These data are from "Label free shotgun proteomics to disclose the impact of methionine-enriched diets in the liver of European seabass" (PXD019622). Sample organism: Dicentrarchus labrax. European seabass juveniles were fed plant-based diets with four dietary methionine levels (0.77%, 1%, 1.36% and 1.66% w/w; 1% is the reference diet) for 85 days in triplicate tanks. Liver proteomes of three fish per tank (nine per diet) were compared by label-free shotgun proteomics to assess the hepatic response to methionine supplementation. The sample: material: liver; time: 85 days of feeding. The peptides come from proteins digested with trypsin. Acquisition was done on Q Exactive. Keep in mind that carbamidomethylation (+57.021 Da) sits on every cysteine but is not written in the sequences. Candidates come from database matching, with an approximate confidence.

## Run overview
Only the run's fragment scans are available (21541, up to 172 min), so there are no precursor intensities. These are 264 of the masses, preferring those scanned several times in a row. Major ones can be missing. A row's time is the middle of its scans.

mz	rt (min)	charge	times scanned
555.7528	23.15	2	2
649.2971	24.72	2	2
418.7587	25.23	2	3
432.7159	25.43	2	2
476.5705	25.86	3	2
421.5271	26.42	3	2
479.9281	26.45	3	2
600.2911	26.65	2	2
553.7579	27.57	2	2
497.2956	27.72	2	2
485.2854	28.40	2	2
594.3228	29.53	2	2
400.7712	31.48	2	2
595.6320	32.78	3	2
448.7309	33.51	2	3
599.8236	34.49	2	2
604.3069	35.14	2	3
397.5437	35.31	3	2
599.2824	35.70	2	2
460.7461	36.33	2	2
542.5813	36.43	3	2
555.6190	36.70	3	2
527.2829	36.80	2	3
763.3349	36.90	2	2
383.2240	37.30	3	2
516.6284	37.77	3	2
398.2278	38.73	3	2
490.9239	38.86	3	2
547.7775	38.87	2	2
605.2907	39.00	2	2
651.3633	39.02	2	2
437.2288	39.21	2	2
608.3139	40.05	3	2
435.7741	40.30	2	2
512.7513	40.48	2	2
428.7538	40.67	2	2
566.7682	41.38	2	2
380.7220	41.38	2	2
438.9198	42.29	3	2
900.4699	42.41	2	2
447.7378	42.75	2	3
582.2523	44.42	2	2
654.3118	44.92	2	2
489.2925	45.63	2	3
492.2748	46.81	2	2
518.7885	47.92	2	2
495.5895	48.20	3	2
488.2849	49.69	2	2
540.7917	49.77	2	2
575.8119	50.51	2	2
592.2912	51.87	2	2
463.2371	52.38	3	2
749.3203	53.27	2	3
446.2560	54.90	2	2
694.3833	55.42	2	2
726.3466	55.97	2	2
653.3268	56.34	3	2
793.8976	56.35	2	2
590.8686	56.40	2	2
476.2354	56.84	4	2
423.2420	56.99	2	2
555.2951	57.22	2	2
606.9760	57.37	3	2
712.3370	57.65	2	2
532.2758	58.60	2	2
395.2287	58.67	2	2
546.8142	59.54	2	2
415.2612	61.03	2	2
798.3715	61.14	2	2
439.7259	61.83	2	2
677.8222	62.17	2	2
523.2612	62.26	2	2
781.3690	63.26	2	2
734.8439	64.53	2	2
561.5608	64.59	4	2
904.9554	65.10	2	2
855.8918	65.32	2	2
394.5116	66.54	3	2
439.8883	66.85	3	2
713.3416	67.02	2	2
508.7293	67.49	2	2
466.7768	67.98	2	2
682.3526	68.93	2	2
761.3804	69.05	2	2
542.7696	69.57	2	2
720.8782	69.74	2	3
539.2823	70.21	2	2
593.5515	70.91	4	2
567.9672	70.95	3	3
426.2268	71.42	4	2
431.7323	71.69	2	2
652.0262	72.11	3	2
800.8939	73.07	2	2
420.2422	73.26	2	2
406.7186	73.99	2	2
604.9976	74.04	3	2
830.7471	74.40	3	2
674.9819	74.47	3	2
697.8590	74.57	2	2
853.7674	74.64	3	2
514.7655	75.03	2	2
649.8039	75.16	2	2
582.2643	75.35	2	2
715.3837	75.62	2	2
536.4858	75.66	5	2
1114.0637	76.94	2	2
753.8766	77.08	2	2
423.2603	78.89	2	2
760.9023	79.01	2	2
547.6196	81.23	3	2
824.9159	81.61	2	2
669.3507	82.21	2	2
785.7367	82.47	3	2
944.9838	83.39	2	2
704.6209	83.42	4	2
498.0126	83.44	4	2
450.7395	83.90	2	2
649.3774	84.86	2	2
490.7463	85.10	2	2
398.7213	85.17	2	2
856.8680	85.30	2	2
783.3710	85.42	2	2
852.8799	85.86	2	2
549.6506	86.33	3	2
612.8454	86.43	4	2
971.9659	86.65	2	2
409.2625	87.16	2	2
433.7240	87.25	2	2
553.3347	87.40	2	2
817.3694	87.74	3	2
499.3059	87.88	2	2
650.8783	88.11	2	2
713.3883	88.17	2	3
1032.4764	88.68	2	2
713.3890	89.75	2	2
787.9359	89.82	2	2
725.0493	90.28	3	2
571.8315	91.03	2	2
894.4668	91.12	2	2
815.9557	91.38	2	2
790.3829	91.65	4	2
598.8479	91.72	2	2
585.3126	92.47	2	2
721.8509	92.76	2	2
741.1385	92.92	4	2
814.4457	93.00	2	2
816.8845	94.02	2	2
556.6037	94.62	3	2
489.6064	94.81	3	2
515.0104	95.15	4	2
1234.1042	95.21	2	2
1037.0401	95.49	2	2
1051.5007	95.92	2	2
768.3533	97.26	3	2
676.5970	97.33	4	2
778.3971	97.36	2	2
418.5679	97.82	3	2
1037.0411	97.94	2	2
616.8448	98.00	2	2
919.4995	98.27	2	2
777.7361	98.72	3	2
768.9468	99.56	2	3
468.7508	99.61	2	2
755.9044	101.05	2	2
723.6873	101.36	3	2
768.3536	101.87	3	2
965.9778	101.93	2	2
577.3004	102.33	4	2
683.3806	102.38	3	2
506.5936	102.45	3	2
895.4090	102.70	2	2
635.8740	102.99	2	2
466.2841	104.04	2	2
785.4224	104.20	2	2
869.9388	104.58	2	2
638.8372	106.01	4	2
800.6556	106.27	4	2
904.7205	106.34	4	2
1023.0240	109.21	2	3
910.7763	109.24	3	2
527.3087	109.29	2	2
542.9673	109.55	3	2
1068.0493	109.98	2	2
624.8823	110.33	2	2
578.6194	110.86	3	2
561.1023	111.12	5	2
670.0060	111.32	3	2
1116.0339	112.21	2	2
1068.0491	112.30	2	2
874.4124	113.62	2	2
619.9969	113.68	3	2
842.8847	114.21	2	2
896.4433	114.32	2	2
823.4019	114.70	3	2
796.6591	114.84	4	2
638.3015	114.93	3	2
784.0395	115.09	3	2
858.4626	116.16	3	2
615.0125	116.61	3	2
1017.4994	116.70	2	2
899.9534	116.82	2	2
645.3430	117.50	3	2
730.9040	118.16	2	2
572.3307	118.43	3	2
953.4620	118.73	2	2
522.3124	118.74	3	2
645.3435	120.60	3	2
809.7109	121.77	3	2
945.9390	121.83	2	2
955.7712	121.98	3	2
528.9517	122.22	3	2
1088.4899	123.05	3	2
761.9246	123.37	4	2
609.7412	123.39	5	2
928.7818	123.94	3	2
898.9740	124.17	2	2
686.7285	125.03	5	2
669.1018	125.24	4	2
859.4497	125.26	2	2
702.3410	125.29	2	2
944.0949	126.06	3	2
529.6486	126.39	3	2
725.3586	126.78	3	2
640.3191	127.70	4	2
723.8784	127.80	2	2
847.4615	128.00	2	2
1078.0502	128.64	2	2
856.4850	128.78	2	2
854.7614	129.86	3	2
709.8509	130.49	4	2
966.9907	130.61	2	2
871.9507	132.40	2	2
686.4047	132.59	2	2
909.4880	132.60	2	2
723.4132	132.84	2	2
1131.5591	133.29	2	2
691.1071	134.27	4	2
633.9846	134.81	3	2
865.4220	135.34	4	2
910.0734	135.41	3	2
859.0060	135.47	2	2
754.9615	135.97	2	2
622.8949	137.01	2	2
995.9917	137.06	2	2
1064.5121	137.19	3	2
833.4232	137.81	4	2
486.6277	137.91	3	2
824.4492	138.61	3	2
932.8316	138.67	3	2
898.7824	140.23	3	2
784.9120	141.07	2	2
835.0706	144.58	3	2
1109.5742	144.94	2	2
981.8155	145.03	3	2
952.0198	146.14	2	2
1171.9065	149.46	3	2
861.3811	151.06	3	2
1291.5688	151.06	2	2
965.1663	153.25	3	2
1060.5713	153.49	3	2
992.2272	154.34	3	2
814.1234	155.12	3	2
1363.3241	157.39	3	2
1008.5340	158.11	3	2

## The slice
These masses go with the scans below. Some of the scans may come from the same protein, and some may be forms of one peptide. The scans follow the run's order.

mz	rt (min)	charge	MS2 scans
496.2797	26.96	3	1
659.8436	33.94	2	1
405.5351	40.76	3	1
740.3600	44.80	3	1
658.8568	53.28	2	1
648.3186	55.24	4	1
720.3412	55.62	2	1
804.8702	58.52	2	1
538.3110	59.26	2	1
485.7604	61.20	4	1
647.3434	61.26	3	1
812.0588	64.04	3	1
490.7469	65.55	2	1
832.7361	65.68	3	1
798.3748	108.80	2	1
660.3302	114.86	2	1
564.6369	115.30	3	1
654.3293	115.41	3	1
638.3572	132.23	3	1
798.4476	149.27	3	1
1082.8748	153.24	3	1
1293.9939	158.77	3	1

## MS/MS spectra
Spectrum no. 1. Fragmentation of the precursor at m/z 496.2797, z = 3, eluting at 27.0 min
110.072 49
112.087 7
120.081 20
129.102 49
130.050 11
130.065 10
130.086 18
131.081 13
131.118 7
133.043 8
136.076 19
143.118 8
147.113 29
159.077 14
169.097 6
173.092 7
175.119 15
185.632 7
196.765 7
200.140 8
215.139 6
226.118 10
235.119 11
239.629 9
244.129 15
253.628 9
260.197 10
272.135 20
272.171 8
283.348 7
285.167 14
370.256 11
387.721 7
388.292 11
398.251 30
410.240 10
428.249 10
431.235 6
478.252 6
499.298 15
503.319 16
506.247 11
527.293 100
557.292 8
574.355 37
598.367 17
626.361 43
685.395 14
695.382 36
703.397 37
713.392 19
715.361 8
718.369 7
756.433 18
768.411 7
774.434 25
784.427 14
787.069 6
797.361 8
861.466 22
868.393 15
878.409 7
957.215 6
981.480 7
Sequence: RQLEVSAEADKLK, probability 99%
Interpreted peaks:
ion	m/z
Imm-R-NH3	112.09
y1-H2O	129.10
y1-NH3	130.09
int(SA-CO)	131.08
y1	147.11
int(SA)	159.08
int(DK)	244.13
y2	260.20
b2	285.17
a3	370.26
y7(2+)	387.72
y3	388.29
b3	398.25
int(ADKL)	428.25
y8(2+)	431.24
a4	499.30
y4	503.32
b4	527.29
y5	574.36
a5	598.37
b5	626.36
a6	685.40
b6-H2O	695.38
y6	703.40
b6	713.39
a7	756.43
y7	774.43
b7	784.43
y8	861.47

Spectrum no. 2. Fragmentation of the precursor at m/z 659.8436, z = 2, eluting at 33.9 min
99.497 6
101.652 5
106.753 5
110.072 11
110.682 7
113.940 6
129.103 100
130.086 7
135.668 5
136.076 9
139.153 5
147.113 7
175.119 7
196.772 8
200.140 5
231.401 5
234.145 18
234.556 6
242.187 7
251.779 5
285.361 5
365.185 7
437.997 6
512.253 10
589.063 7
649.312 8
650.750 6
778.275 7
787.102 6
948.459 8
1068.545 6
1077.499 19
Sequence: LKEEGLHFMSK, probability 99%
Interpreted peaks:
ion	m/z
Imm-H	110.07
y1-H2O	129.10
y1-NH3	130.09
y1	147.11
y2	234.15
b2	242.19
y3	365.19
y4	512.25
y5	649.31
y8	948.46
y9	1077.50

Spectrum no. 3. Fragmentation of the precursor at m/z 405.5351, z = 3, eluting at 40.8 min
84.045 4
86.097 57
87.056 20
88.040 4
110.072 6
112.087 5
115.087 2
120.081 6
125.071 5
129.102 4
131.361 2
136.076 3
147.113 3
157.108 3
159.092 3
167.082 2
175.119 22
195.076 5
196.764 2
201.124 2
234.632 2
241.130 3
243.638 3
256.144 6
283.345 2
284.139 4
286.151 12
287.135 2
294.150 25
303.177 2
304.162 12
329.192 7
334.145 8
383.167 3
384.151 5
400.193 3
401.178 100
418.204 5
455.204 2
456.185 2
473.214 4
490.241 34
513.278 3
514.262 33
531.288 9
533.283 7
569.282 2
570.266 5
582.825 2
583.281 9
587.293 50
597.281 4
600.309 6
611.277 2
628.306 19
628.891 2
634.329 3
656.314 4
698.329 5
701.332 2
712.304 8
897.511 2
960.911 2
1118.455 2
Sequence: REDINPWER, probability 99%
Interpreted peaks:
ion	m/z
Imm-E-H2O	84.05
Imm-L/I	86.10
Imm-N	87.06
Imm-D	88.04
Imm-R-NH3	112.09
y1-H2O	157.11
Imm-W	159.09
y1	175.12
int(PW-CO)	256.14
int(PW)	284.14
b2	286.15
y2-NH3	287.14
y4(2+)	294.15
y2	304.16
b3-H2O	383.17
b3-NH3	384.15
b3	401.18
y3-NH3	473.21
y3	490.24
b4	514.26
y4-H2O	569.28
y4-NH3	570.27
y4	587.29
a5	600.31
b5-NH3	611.28
b5	628.31
y5	701.33

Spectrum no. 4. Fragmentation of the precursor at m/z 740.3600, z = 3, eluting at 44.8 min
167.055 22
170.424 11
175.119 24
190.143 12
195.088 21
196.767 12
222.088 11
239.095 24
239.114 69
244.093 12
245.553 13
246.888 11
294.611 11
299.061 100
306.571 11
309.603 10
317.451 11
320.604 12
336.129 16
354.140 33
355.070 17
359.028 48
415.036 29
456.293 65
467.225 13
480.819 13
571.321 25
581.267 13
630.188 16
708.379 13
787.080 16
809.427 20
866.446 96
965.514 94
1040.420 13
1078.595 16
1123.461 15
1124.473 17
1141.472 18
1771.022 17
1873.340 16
Sequence: THDLNTDQDTIVGTHDAPIR, probability 99%
Interpreted peaks:
ion	m/z
y1	175.12
b2	239.11
int(DQ)	244.09
b3-H2O	336.13
b3	354.14
y4	456.29
b4	467.23
y5	571.32
b5	581.27
y6	708.38
y7	809.43
y8	866.45
y9	965.51
b9	1040.42
y10	1078.60
b10-H2O	1123.46
b10-H2O iso1	1124.47
b10	1141.47

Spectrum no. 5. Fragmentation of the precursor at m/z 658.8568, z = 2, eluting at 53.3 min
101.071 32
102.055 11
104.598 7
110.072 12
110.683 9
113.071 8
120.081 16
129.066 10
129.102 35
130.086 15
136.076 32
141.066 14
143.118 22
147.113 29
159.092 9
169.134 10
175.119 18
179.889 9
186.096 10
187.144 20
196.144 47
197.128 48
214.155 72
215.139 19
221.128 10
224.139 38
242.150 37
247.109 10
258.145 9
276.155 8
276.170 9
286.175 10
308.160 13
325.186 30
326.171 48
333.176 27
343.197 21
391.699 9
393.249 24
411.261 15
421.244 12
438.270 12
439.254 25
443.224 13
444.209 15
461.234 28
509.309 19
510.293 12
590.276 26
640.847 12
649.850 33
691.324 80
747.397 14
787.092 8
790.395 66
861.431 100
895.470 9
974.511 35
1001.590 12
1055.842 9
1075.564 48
Sequence: QLTLAVTEQGEK, probability 99%
Interpreted peaks:
ion	m/z
a1	101.07
Imm-E	102.06
y1-H2O	129.10
y1-NH3	130.09
y1	147.11
int(LT-CO)	187.14
int(LT-H2O)	197.13
a2	214.16
int(LT)	215.14
b2-H2O	224.14
b2	242.15
y2-H2O	258.15
y2	276.16
int(TLA)	286.18
b3-H2O	325.19
b3-NH3	326.17
y3	333.18
b3	343.20
b4-H2O	438.27
b4-NH3	439.25
y4-H2O	443.22
y4-NH3	444.21
y4	461.23
b5-H2O	509.31
b5-NH3	510.29
y5	590.28
p-H2O(2+)	649.85
y6	691.32
y7	790.40
y8	861.43
y9	974.51
y10	1075.56

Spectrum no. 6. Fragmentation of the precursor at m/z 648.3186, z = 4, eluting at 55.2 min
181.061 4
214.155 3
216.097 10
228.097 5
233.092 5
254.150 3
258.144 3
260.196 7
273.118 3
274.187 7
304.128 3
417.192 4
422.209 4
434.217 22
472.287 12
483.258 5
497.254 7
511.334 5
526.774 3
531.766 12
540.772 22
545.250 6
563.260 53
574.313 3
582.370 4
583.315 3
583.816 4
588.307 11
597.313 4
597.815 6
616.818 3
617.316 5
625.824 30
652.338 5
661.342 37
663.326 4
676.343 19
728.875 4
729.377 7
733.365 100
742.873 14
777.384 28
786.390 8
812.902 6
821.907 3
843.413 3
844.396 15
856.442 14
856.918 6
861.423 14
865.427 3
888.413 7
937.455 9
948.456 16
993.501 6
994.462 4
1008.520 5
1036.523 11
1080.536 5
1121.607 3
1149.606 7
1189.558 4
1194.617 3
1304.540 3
Sequence: RILQACGGHSIGAYSASQGIECVR, probability 99%
Interpreted peaks:
ion	m/z
int(SQ)	216.10
int(SIG)	258.14
int(SQG)	273.12
y2	274.19
y3-NH3	417.19
y7-H2O(2+)	422.21
y3	434.22
b9(2+)	497.25
b4	511.33
b10-H2O(2+)	531.77
b10(2+)	540.77
y4-H2O	545.25
y4	563.26
b5	582.37
b11-H2O(2+)	588.31
b11(2+)	597.31
b11(2+) iso1	597.82
b12-H2O(2+)	616.82
b12-NH3(2+)	617.32
b12(2+)	625.82
b13-H2O(2+)	652.34
b13(2+)	661.34
y5	676.34
y6	733.37
b14(2+)	742.87
b15-H2O(2+)	777.38
b15(2+)	786.39
b16-H2O(2+)	812.90
b16(2+)	821.91
y7-H2O	843.41
y7-NH3	844.40
b8	856.44
b17-NH3(2+)	856.92
y7	861.42
b17(2+)	865.43
y8	948.46
b9	993.50
b10	1080.54

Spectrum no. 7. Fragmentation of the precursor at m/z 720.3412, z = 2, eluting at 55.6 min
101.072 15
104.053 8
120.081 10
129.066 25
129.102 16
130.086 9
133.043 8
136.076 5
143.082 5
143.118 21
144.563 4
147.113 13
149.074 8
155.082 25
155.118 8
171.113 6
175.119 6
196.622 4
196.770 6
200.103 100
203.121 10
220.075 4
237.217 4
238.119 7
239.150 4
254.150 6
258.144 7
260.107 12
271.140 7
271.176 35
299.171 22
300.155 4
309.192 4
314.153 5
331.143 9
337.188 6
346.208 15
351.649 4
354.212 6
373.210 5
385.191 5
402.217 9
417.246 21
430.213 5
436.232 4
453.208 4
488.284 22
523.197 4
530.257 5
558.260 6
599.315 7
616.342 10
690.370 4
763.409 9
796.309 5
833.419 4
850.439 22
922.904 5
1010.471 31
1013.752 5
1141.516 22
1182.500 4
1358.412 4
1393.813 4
Sequence: GAAVMCSFQAAAQK, probability 99%
Interpreted peaks:
ion	m/z
a2	101.07
Imm-M	104.05
Imm-F	120.08
b2	129.07
y1-H2O	129.10
y1-NH3	130.09
Imm-C(cam)	133.04
int(AA)	143.08
int(AV-CO)	143.12
y1	147.11
int(AV)	171.11
b3	200.10
y2-NH3	258.14
int(QAA)	271.14
a4	271.18
b4	299.17
y3	346.21
a5	402.22
y4	417.25
b5	430.21
y5	488.28
int(CSFQ)	523.20
y6-NH3	599.32
y6	616.34
y7	763.41
y8-NH3	833.42
y8	850.44
y9	1010.47
y10	1141.52

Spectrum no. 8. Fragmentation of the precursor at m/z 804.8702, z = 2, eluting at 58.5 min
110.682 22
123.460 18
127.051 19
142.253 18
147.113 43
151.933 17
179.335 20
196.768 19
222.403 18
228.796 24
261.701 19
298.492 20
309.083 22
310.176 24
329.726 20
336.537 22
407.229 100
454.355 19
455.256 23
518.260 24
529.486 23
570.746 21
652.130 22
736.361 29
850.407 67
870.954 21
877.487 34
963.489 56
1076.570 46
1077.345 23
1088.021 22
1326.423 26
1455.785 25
Sequence: GDECALLNNSQPYK, probability 99%
Interpreted peaks:
ion	m/z
y1	147.11
y2	310.18
y3	407.23
y4-NH3	518.26
y6	736.36
y7	850.41
y8	963.49
y9	1076.57

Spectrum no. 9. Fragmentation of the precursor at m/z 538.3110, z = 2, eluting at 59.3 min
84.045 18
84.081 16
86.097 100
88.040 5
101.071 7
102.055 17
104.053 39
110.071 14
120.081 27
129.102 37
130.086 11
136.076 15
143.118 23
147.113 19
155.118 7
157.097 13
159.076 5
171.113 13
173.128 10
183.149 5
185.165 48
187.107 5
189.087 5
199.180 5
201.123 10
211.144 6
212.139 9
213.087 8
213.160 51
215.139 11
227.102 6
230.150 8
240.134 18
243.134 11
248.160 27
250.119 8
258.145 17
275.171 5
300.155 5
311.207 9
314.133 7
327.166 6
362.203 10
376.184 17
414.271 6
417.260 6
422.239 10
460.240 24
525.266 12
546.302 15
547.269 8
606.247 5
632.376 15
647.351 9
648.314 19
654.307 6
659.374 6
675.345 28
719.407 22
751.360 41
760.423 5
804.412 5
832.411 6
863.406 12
Sequence: VGTVSPLFQK, probability 99%
Interpreted peaks:
ion	m/z
Imm-Q-NH3	84.05
Imm-K-NH3	84.08
Imm-L/I	86.10
Imm-Q	101.07
Imm-F	120.08
a2	129.10
y1-NH3	130.09
y1	147.11
b2	157.10
a3	230.15
b3-H2O	240.13
b3	258.15
y2	275.17
y3	422.24
y5	632.38
y6	719.41

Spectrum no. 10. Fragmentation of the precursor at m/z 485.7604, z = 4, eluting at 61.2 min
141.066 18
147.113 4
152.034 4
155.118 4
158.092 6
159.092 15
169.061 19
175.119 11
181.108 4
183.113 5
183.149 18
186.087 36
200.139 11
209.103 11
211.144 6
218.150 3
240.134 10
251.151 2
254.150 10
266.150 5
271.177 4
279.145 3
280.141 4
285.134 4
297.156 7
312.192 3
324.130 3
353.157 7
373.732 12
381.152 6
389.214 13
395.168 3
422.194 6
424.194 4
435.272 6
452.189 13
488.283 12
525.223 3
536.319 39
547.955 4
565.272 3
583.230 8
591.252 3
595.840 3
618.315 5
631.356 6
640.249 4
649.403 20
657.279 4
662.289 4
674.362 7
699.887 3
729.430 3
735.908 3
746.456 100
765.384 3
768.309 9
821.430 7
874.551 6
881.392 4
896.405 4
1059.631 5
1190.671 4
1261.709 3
Sequence: ANIGDAHAMGQKPITFLR, probability 99%
Interpreted peaks:
ion	m/z
a2	158.09
b2-NH3	169.06
y1	175.12
int(AH-CO)	181.11
int(PI-CO)	183.15
b2	186.09
int(AH)	209.10
int(PI)	211.14
a3	271.18
int(AHA)	280.14
int(PIT)	312.19
int(DAH)	324.13
y6(2+)	373.73
int(GDAH)	381.15
int(DAHA)	395.17
y3	435.27
y4	536.32
y15(3+)	547.96
y10(2+)	595.84
y11(2+)	631.36
y5	649.40
b7-NH3	662.29
y12(2+)	699.89
y6-NH3	729.43
y6	746.46
y15(2+)	821.43
y7	874.55
b9	881.39
y9	1059.63
y10	1190.67
y11	1261.71
Probably mixed in: FHHLTFWVGNAK, 3+, precursor 486.25. Ions: y1 147.11, y2 218.15, b2 285.13, y4 389.21, b3 422.19, y5 488.28, y6 674.36

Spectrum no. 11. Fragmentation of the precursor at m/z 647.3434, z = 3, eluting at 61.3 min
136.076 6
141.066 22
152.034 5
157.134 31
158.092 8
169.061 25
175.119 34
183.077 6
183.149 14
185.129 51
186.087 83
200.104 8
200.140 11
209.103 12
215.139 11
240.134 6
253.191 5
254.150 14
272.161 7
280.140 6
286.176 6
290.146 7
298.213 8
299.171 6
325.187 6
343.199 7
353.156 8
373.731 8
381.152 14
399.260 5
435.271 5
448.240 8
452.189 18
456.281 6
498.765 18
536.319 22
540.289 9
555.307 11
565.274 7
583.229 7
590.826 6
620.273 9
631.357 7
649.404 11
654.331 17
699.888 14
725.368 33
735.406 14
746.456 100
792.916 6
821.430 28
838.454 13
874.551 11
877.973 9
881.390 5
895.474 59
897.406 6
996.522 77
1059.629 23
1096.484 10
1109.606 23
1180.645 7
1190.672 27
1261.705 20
The same neutral mass as scan 10, at another charge and at about the same time. Shared peaks include that scan's y6(2+), y7, y9, y10, y11, y11(2+), y12(2+) and y15(2+).
Sequence: ANIGDAHAMGQKPITFLR, probability 99%
Interpreted peaks:
ion	m/z
a2	158.09
b2-NH3	169.06
y1	175.12
b2	186.09
int(AH)	209.10
int(IT)	215.14
int(AHA)	280.14
b3	299.17
y6(2+)	373.73
int(GDAH)	381.15
y3	435.27
y4	536.32
y11(2+)	631.36
y5	649.40
y12(2+)	699.89
y13(2+)	735.41
y6	746.46
y14(2+)	792.92
y15(2+)	821.43
y7	874.55
y16(2+)	877.97
b9	881.39
y9	1059.63
y10	1190.67
y11	1261.71

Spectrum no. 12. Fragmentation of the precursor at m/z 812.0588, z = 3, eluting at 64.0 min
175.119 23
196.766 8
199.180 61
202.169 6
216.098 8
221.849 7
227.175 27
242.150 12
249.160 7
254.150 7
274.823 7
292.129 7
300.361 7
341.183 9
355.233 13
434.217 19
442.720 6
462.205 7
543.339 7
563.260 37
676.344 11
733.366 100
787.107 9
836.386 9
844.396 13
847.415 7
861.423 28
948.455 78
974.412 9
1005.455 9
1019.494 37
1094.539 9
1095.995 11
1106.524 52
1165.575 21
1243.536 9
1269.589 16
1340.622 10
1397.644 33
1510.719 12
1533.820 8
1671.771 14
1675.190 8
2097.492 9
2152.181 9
Compared with scan 6, the neutral mass is about 156.09 Da lighter. Shared peaks include scan 6's y3, y4, y5, y6, y7 and y8.
Sequence: ILQACGGHSIGAYSASQGIECVR, probability 99%
Interpreted peaks:
ion	m/z
y1	175.12
a2	199.18
int(SQ)	216.10
b2	227.18
int(LQ)	242.15
int(GAY)	292.13
b3	355.23
y3	434.22
y4	563.26
y5	676.34
y6	733.37
y7-NH3	844.40
y7	861.42
y8	948.46
y9	1019.49
b11	1094.54
y10	1106.52
b12	1165.58
y11	1269.59
y12	1340.62
y13	1397.64
y14	1510.72

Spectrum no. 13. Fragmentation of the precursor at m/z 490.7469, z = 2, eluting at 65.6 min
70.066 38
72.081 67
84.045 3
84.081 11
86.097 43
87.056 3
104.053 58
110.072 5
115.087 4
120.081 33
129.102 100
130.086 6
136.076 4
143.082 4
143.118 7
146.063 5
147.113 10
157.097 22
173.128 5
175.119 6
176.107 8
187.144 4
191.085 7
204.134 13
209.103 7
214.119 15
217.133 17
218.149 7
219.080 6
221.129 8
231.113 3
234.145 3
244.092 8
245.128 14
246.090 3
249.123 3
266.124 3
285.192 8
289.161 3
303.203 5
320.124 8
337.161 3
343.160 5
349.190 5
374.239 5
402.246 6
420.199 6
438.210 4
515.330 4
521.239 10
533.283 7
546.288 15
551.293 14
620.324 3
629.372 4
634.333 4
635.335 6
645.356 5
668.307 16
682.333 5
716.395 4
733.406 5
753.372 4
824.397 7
Sequence: GVGVFGDMAK, probability 99%
Interpreted peaks:
ion	m/z
Imm-V	72.08
Imm-K-NH3	84.08
Imm-M	104.05
Imm-F	120.08
a2	129.10
y1-NH3	130.09
y1	147.11
b2	157.10
b3	214.12
y2	218.15
int(FGD)	320.12
y3	349.19
y5	521.24
y6	668.31
y8	824.40
Probably mixed in: AHGATIMAAVGDAVGK, 3+, precursor 490.26. Ions: y2 204.13, b2 209.10, b3 266.12, y3 303.20, b4 337.16, y4 374.24, b5 438.21, y6 546.29, b6 551.29, y7 645.36, b7 682.33, y8 716.40, b8 753.37

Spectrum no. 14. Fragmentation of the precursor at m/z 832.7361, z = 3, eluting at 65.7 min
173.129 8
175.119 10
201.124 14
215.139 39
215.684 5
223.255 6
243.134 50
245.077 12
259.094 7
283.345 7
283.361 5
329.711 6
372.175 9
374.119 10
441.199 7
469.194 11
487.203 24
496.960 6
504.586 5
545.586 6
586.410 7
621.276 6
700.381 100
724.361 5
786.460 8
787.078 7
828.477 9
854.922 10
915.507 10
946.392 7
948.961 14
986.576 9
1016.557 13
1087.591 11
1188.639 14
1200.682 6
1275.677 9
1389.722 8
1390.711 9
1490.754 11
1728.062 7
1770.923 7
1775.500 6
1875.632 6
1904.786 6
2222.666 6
Sequence: LEEDISTSMTNSTATSKPPVTMR, probability 99%
Interpreted peaks:
ion	m/z
int(IS-CO)	173.13
y1	175.12
int(IS)	201.12
a2	215.14
b2	243.13
int(ED)	245.08
int(EE)	259.09
b3	372.18
int(EED)	374.12
b4-H2O	469.19
b4	487.20
y6	700.38
y7	828.48
y16(2+)	854.92
y8	915.51
y18(2+)	948.96
y9	1016.56
y10	1087.59
y11	1188.64
y12	1275.68
y13	1389.72
y14	1490.75

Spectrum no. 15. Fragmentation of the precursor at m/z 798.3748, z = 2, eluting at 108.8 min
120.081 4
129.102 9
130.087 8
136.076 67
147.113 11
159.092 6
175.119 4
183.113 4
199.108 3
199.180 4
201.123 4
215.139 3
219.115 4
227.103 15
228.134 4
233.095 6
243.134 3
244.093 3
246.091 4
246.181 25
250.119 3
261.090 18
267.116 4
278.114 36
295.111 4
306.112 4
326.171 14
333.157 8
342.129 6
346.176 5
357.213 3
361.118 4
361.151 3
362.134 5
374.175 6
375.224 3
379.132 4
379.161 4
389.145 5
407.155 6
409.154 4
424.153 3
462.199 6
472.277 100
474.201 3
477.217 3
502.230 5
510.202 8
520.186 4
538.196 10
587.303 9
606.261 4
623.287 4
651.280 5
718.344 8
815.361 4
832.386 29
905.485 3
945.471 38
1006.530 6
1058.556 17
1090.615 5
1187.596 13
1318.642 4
Sequence: GGYMEIINMDPEVK, probability 99%
Interpreted peaks:
ion	m/z
y1-H2O	129.10
y1-NH3	130.09
Imm-Y	136.08
y1	147.11
int(PE-CO)	199.11
int(EI-CO)	215.14
int(PE)	227.10
int(IN)	228.13
int(ME-CO)	233.10
int(EI)	243.13
int(NM)	246.09
y2	246.18
a3	250.12
int(ME)	261.09
int(YM-CO)	267.12
b3	278.11
int(YM)	295.11
int(PEV)	326.17
int(DPE)	342.13
y3-H2O	357.21
int(NMD)	361.12
int(MEI)	374.18
y3	375.22
b4	409.15
int(YME)	424.15
y4	472.28
int(INMD)	474.20
a5	510.20
b5-H2O	520.19
b5	538.20
y5	587.30
a6	623.29
b6	651.28
y6	718.34
y7-NH3	815.36
y7	832.39
y8	945.47
y9	1058.56
y10	1187.60
y11	1318.64

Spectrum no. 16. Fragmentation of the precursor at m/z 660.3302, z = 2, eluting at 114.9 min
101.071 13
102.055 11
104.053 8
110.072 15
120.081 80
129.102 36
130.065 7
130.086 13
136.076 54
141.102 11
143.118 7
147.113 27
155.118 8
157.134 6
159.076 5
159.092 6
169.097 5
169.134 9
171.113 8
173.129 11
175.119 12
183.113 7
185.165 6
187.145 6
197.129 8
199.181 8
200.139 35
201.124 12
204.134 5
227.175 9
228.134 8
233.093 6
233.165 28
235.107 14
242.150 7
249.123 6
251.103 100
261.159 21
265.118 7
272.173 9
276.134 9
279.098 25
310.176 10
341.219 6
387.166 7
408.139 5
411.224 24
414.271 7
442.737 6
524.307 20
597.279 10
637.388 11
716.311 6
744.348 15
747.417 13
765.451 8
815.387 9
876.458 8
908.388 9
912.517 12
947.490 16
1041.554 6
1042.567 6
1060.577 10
Sequence: DYEFQILTYK, probability 99%
Interpreted peaks:
ion	m/z
Imm-Q	101.07
Imm-E	102.06
Imm-F	120.08
y1-H2O	129.10
y1-NH3	130.09
Imm-Y	136.08
y1	147.11
int(IL-CO)	199.18
int(IL)	227.18
int(QI)	242.15
a2	251.10
int(TY)	265.12
int(FQ)	276.13
b2	279.10
y2	310.18
b3	408.14
y3	411.22
y4	524.31
y5	637.39
y6	765.45
y7	912.52
y8	1041.55

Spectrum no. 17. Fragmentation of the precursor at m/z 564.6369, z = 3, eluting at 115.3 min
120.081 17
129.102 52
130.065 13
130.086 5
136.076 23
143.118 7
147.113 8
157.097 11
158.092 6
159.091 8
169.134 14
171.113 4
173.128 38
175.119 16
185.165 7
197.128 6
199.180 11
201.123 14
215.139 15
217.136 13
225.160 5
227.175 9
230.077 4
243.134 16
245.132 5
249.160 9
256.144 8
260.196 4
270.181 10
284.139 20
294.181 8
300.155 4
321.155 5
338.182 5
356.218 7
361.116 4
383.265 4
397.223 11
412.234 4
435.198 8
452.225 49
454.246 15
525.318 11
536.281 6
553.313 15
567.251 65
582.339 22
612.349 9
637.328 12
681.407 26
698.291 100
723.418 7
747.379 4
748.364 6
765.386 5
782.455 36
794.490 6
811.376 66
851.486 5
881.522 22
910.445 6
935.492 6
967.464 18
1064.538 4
Sequence: SIKPWLGVLMDNYR, probability 99%
Interpreted peaks:
ion	m/z
Imm-Y	136.08
int(LG-CO)	143.12
y1-NH3	158.09
Imm-W	159.09
int(LG)	171.11
a2	173.13
y1	175.12
b2	201.12
int(LM-CO)	217.14
int(DN)	230.08
int(LM)	245.13
int(PW-CO)	256.14
int(PW)	284.14
y2-NH3	321.16
y2	338.18
int(MDN)	361.12
int(PWL)	397.22
int(KPW)	412.23
y3-NH3	435.20
y3	452.23
int(PWLG)	454.25
int(IKPW)	525.32
int(PWLGV)	553.31
y4	567.25
b5	612.35
y5	698.29
b7	782.46
y6	811.38
b8	881.52
y7	910.45
y8	967.46
Probably mixed in: GVILEIEGLQTNQFK, 3+, precursor 563.65. Ions: y1 147.11, b2 157.10, b3 270.18, y2 294.18, b4 383.27, y4 536.28, y5 637.33, y6 765.39, y8 935.49, y9 1064.54

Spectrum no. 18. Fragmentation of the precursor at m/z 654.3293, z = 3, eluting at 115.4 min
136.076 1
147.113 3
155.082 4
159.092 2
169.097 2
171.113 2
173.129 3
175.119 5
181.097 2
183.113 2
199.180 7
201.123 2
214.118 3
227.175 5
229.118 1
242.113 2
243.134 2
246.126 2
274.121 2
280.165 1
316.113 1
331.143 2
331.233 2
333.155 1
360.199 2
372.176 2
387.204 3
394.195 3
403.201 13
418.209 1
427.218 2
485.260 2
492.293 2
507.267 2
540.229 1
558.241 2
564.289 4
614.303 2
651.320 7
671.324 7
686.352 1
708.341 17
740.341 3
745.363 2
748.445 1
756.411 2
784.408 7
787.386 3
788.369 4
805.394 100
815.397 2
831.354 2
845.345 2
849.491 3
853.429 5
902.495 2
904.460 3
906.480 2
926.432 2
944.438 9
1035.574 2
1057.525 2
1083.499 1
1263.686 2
Sequence: LLEEEGICLVPGSGFGQR, probability 99%
Interpreted peaks:
ion	m/z
int(PG)	155.08
int(GI)	171.11
y1	175.12
a2	199.18
b2	227.18
int(PGS)	242.11
int(LE)	243.13
int(IC-CO)	246.13
int(IC)	274.12
int(EEG)	316.11
int(GIC)	331.14
int(FGQ)	333.16
y3	360.20
int(LEE)	372.18
int(ICL)	387.20
y8-H2O(2+)	394.20
y8(2+)	403.20
b4	485.26
y4	507.27
y5	564.29
b5	614.30
y6	651.32
b6	671.32
y7	708.34
a7	756.41
b7	784.41
y8-H2O	787.39
y8-NH3	788.37
y8	805.39
y9	904.46
b8-H2O	926.43
b8	944.44
b9	1057.53

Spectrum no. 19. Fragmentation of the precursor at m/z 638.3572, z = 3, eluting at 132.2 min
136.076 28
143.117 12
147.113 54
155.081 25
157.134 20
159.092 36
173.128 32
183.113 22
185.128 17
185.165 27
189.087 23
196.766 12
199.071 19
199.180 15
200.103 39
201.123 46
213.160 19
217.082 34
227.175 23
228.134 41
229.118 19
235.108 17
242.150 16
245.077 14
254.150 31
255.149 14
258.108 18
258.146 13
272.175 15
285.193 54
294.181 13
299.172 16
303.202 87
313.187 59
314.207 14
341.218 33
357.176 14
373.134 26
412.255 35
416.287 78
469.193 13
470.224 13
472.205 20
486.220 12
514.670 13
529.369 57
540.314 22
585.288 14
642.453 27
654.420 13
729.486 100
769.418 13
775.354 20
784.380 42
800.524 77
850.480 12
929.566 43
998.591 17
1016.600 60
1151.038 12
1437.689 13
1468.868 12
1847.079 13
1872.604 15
Sequence: AGAIVQEDISEASLIIGVK, probability 99%
Interpreted peaks:
ion	m/z
y1	147.11
int(AI-CO)	157.13
int(IS-CO)	173.13
int(IS-H2O)	183.11
int(AI)	185.13
int(IV-CO)	185.17
int(SE-CO)	189.09
int(SE-H2O)	199.07
int(LI-CO)	199.18
b3	200.10
int(IS)	201.12
int(IV)	213.16
int(SE)	217.08
int(LI)	227.18
int(VQ)	228.13
int(DI)	229.12
int(GAI)	242.15
int(ED)	245.08
int(QE)	258.11
y3-H2O	285.19
y3	303.20
b4	313.19
int(SLI)	314.21
int(IVQ)	341.22
int(VQE)	357.18
int(QED)	373.13
b5	412.26
y4	416.29
int(VQED)	472.21
int(QEDI)	486.22
y5	529.37
b6	540.31
y6	642.45
y7	729.49
b8	784.38
y8	800.52
y9	929.57
y10-H2O	998.59
y10	1016.60

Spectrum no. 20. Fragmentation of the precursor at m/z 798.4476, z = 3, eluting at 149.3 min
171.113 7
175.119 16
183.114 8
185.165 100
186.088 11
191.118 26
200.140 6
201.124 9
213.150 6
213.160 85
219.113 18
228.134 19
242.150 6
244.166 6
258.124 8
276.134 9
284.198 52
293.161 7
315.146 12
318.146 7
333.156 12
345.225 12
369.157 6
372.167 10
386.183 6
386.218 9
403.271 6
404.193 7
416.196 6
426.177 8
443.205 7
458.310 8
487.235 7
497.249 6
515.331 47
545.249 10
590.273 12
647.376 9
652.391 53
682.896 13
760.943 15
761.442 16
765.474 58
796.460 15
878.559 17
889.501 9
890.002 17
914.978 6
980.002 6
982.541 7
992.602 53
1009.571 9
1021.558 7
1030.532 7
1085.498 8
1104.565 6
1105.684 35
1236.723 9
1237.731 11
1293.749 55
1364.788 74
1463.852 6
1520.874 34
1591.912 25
Sequence: IVAFGQWAGVAGMINILHGLGLR, probability 99%
Interpreted peaks:
ion	m/z
int(VA)	171.11
y1	175.12
a2	185.17
int(GQ)	186.09
int(AF-CO)	191.12
int(IN-CO)	200.14
b2	213.16
int(AF)	219.11
int(IN)	228.13
int(WA)	258.12
int(AFG)	276.13
b3	284.20
int(QW)	315.15
int(FGQ)	333.16
y3	345.23
int(GQW)	372.17
int(QWA)	386.18
int(AFGQ)	404.19
int(GMIN)	416.20
int(GQWA)	443.21
y4	458.31
y5	515.33
y12(2+)	647.38
y6	652.39
y13(2+)	682.90
y15(2+)	760.94
y15(2+) iso1	761.44
y7	765.47
y16(2+)	796.46
y8	878.56
y17(2+)	889.50
y17(2+) iso1	890.00
y9	992.60
y10	1105.68
y11	1236.72
y11 iso1	1237.73
y12	1293.75
y13	1364.79
y14	1463.85
y15	1520.87
y16	1591.91

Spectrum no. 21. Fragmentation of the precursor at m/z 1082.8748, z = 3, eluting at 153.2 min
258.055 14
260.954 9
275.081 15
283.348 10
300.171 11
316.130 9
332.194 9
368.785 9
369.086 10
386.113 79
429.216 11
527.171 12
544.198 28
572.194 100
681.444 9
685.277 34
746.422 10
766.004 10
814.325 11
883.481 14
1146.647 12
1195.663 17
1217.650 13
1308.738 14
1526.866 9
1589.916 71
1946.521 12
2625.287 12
Sequence: CNQ[Ammonia-loss]WLEWEATDLQPALLQALHMAVLQGK, probability 30%; or CN[Ammonia-loss]QWLEWEATDLQPALLQALHMAVLQGK, probability 5%; or something unlisted, probability 65%
Interpreted peaks for the leading candidate:
ion	m/z
b2-NH3	258.06
b2	275.08
int(WL)	300.17
int(EW)	316.13
y3	332.19
b3-NH3	369.09
b3	386.11
int(WLE)	429.22
a4	544.20
b4	572.19
b5	685.28
y7	746.42
b6	814.33
y8	883.48
y11	1195.66
y12	1308.74
y15	1589.92

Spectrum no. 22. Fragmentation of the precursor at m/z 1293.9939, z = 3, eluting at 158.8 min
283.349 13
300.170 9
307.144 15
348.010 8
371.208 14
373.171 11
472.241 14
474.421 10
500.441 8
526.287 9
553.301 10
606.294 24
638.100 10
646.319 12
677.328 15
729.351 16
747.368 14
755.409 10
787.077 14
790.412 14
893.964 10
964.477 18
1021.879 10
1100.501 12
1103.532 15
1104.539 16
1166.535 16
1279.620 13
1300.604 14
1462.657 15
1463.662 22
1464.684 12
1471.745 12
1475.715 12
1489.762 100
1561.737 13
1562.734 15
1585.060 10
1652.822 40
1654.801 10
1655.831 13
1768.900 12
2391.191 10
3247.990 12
Sequence: GNTPYLTGEAVSVADVVLWAALYPILSDSSLALGECK, probability 90%
Interpreted peaks:
ion	m/z
int(LW)	300.17
y2	307.14
int(LWA)	371.21
int(SVAD)	373.17
int(PILSD)	526.29
y5	606.29
b6	646.32
y6	677.33
b7-H2O	729.35
b7	747.37
y7	790.41
y9	964.48
b11	1103.53
b11 iso1	1104.54
y11	1166.54
y12	1279.62
y14-H2O	1471.75
y14	1489.76
y15	1652.82
b17-H2O	1655.83
b18-H2O	1768.90

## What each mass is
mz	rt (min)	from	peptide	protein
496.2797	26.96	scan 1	RQLEVSAEADKLK	Plectin (A0A8C4ESC3)
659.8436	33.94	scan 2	LKEEGLHFMSK	aass
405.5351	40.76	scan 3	REDINPWER	aass
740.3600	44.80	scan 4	THDLNTDQDTIVGTHDAPIR	bub3
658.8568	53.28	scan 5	QLTLAVTEQGEK	mars1
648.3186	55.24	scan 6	RILQACGGHSIGAYSASQGIECVR	si:ch211-217a12.1
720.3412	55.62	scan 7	GAAVMCSFQAAAQK	mars1
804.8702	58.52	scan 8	GDECALLNNSQPYK	Plectin (A0A8C4ESC3)
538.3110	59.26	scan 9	VGTVSPLFQK	mars1
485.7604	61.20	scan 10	ANIGDAHAMGQKPITFLR	si:ch211-217a12.1
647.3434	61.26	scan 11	ANIGDAHAMGQKPITFLR	si:ch211-217a12.1
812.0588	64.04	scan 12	ILQACGGHSIGAYSASQGIECVR	si:ch211-217a12.1
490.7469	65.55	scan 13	GVGVFGDMAK	mars1
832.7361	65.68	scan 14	LEEDISTSMTNSTATSKPPVTMR	pcbp2
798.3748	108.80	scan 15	GGYMEIINMDPEVK	si:ch211-217a12.1
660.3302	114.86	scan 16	DYEFQILTYK	Plectin (A0A8C4ESC3)
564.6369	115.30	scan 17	SIKPWLGVLMDNYR	cpvl
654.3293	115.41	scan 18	LLEEEGICLVPGSGFGQR	si:ch211-217a12.1
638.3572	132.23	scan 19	AGAIVQEDISEASLIIGVK	aass
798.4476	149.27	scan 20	IVAFGQWAGVAGMINILHGLGLR	aass
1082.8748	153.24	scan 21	CNQ[Ammonia-loss]WLEWEATDLQPALLQALHMAVLQGK (only a guess)	mars1, if the peptide is right
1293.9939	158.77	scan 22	GNTPYLTGEAVSVADVVLWAALYPILSDSSLALGECK	mars1

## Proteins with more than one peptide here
- Scans 1, 8 and 16: 3 peptides of Plectin (A0A8C4ESC3). These scans cover residues 1017-1030, 1473-1482 and 2557-2569 of its 4704 residues.
- Scans 2, 3, 19 and 20: 4 peptides of Alpha-aminoadipic semialdehyde synthase, mitochondrial (aass, A0A8C4FA07). These scans cover residues 33-41, 78-96, 150-172 and 925-935 of its 940 residues.
- Scans 5, 7, 9, 13 and 22: 5 peptides of Methionine--tRNA ligase, cytoplasmic (mars1, A0A8C4E8Q1). These scans cover residues 128-164, 173-186, 602-611, 801-810 and 870-881 of its 927 residues. Scan 21 may belong here too.
- Scans 6, 10, 11, 12, 15 and 18: 5 peptides of Alanine aminotransferase 1 (si:ch211-217a12.1, A0A8C4NQU9). These scans cover residues 119-136, 163-186, 377-390 and 496-513 of its 549 residues.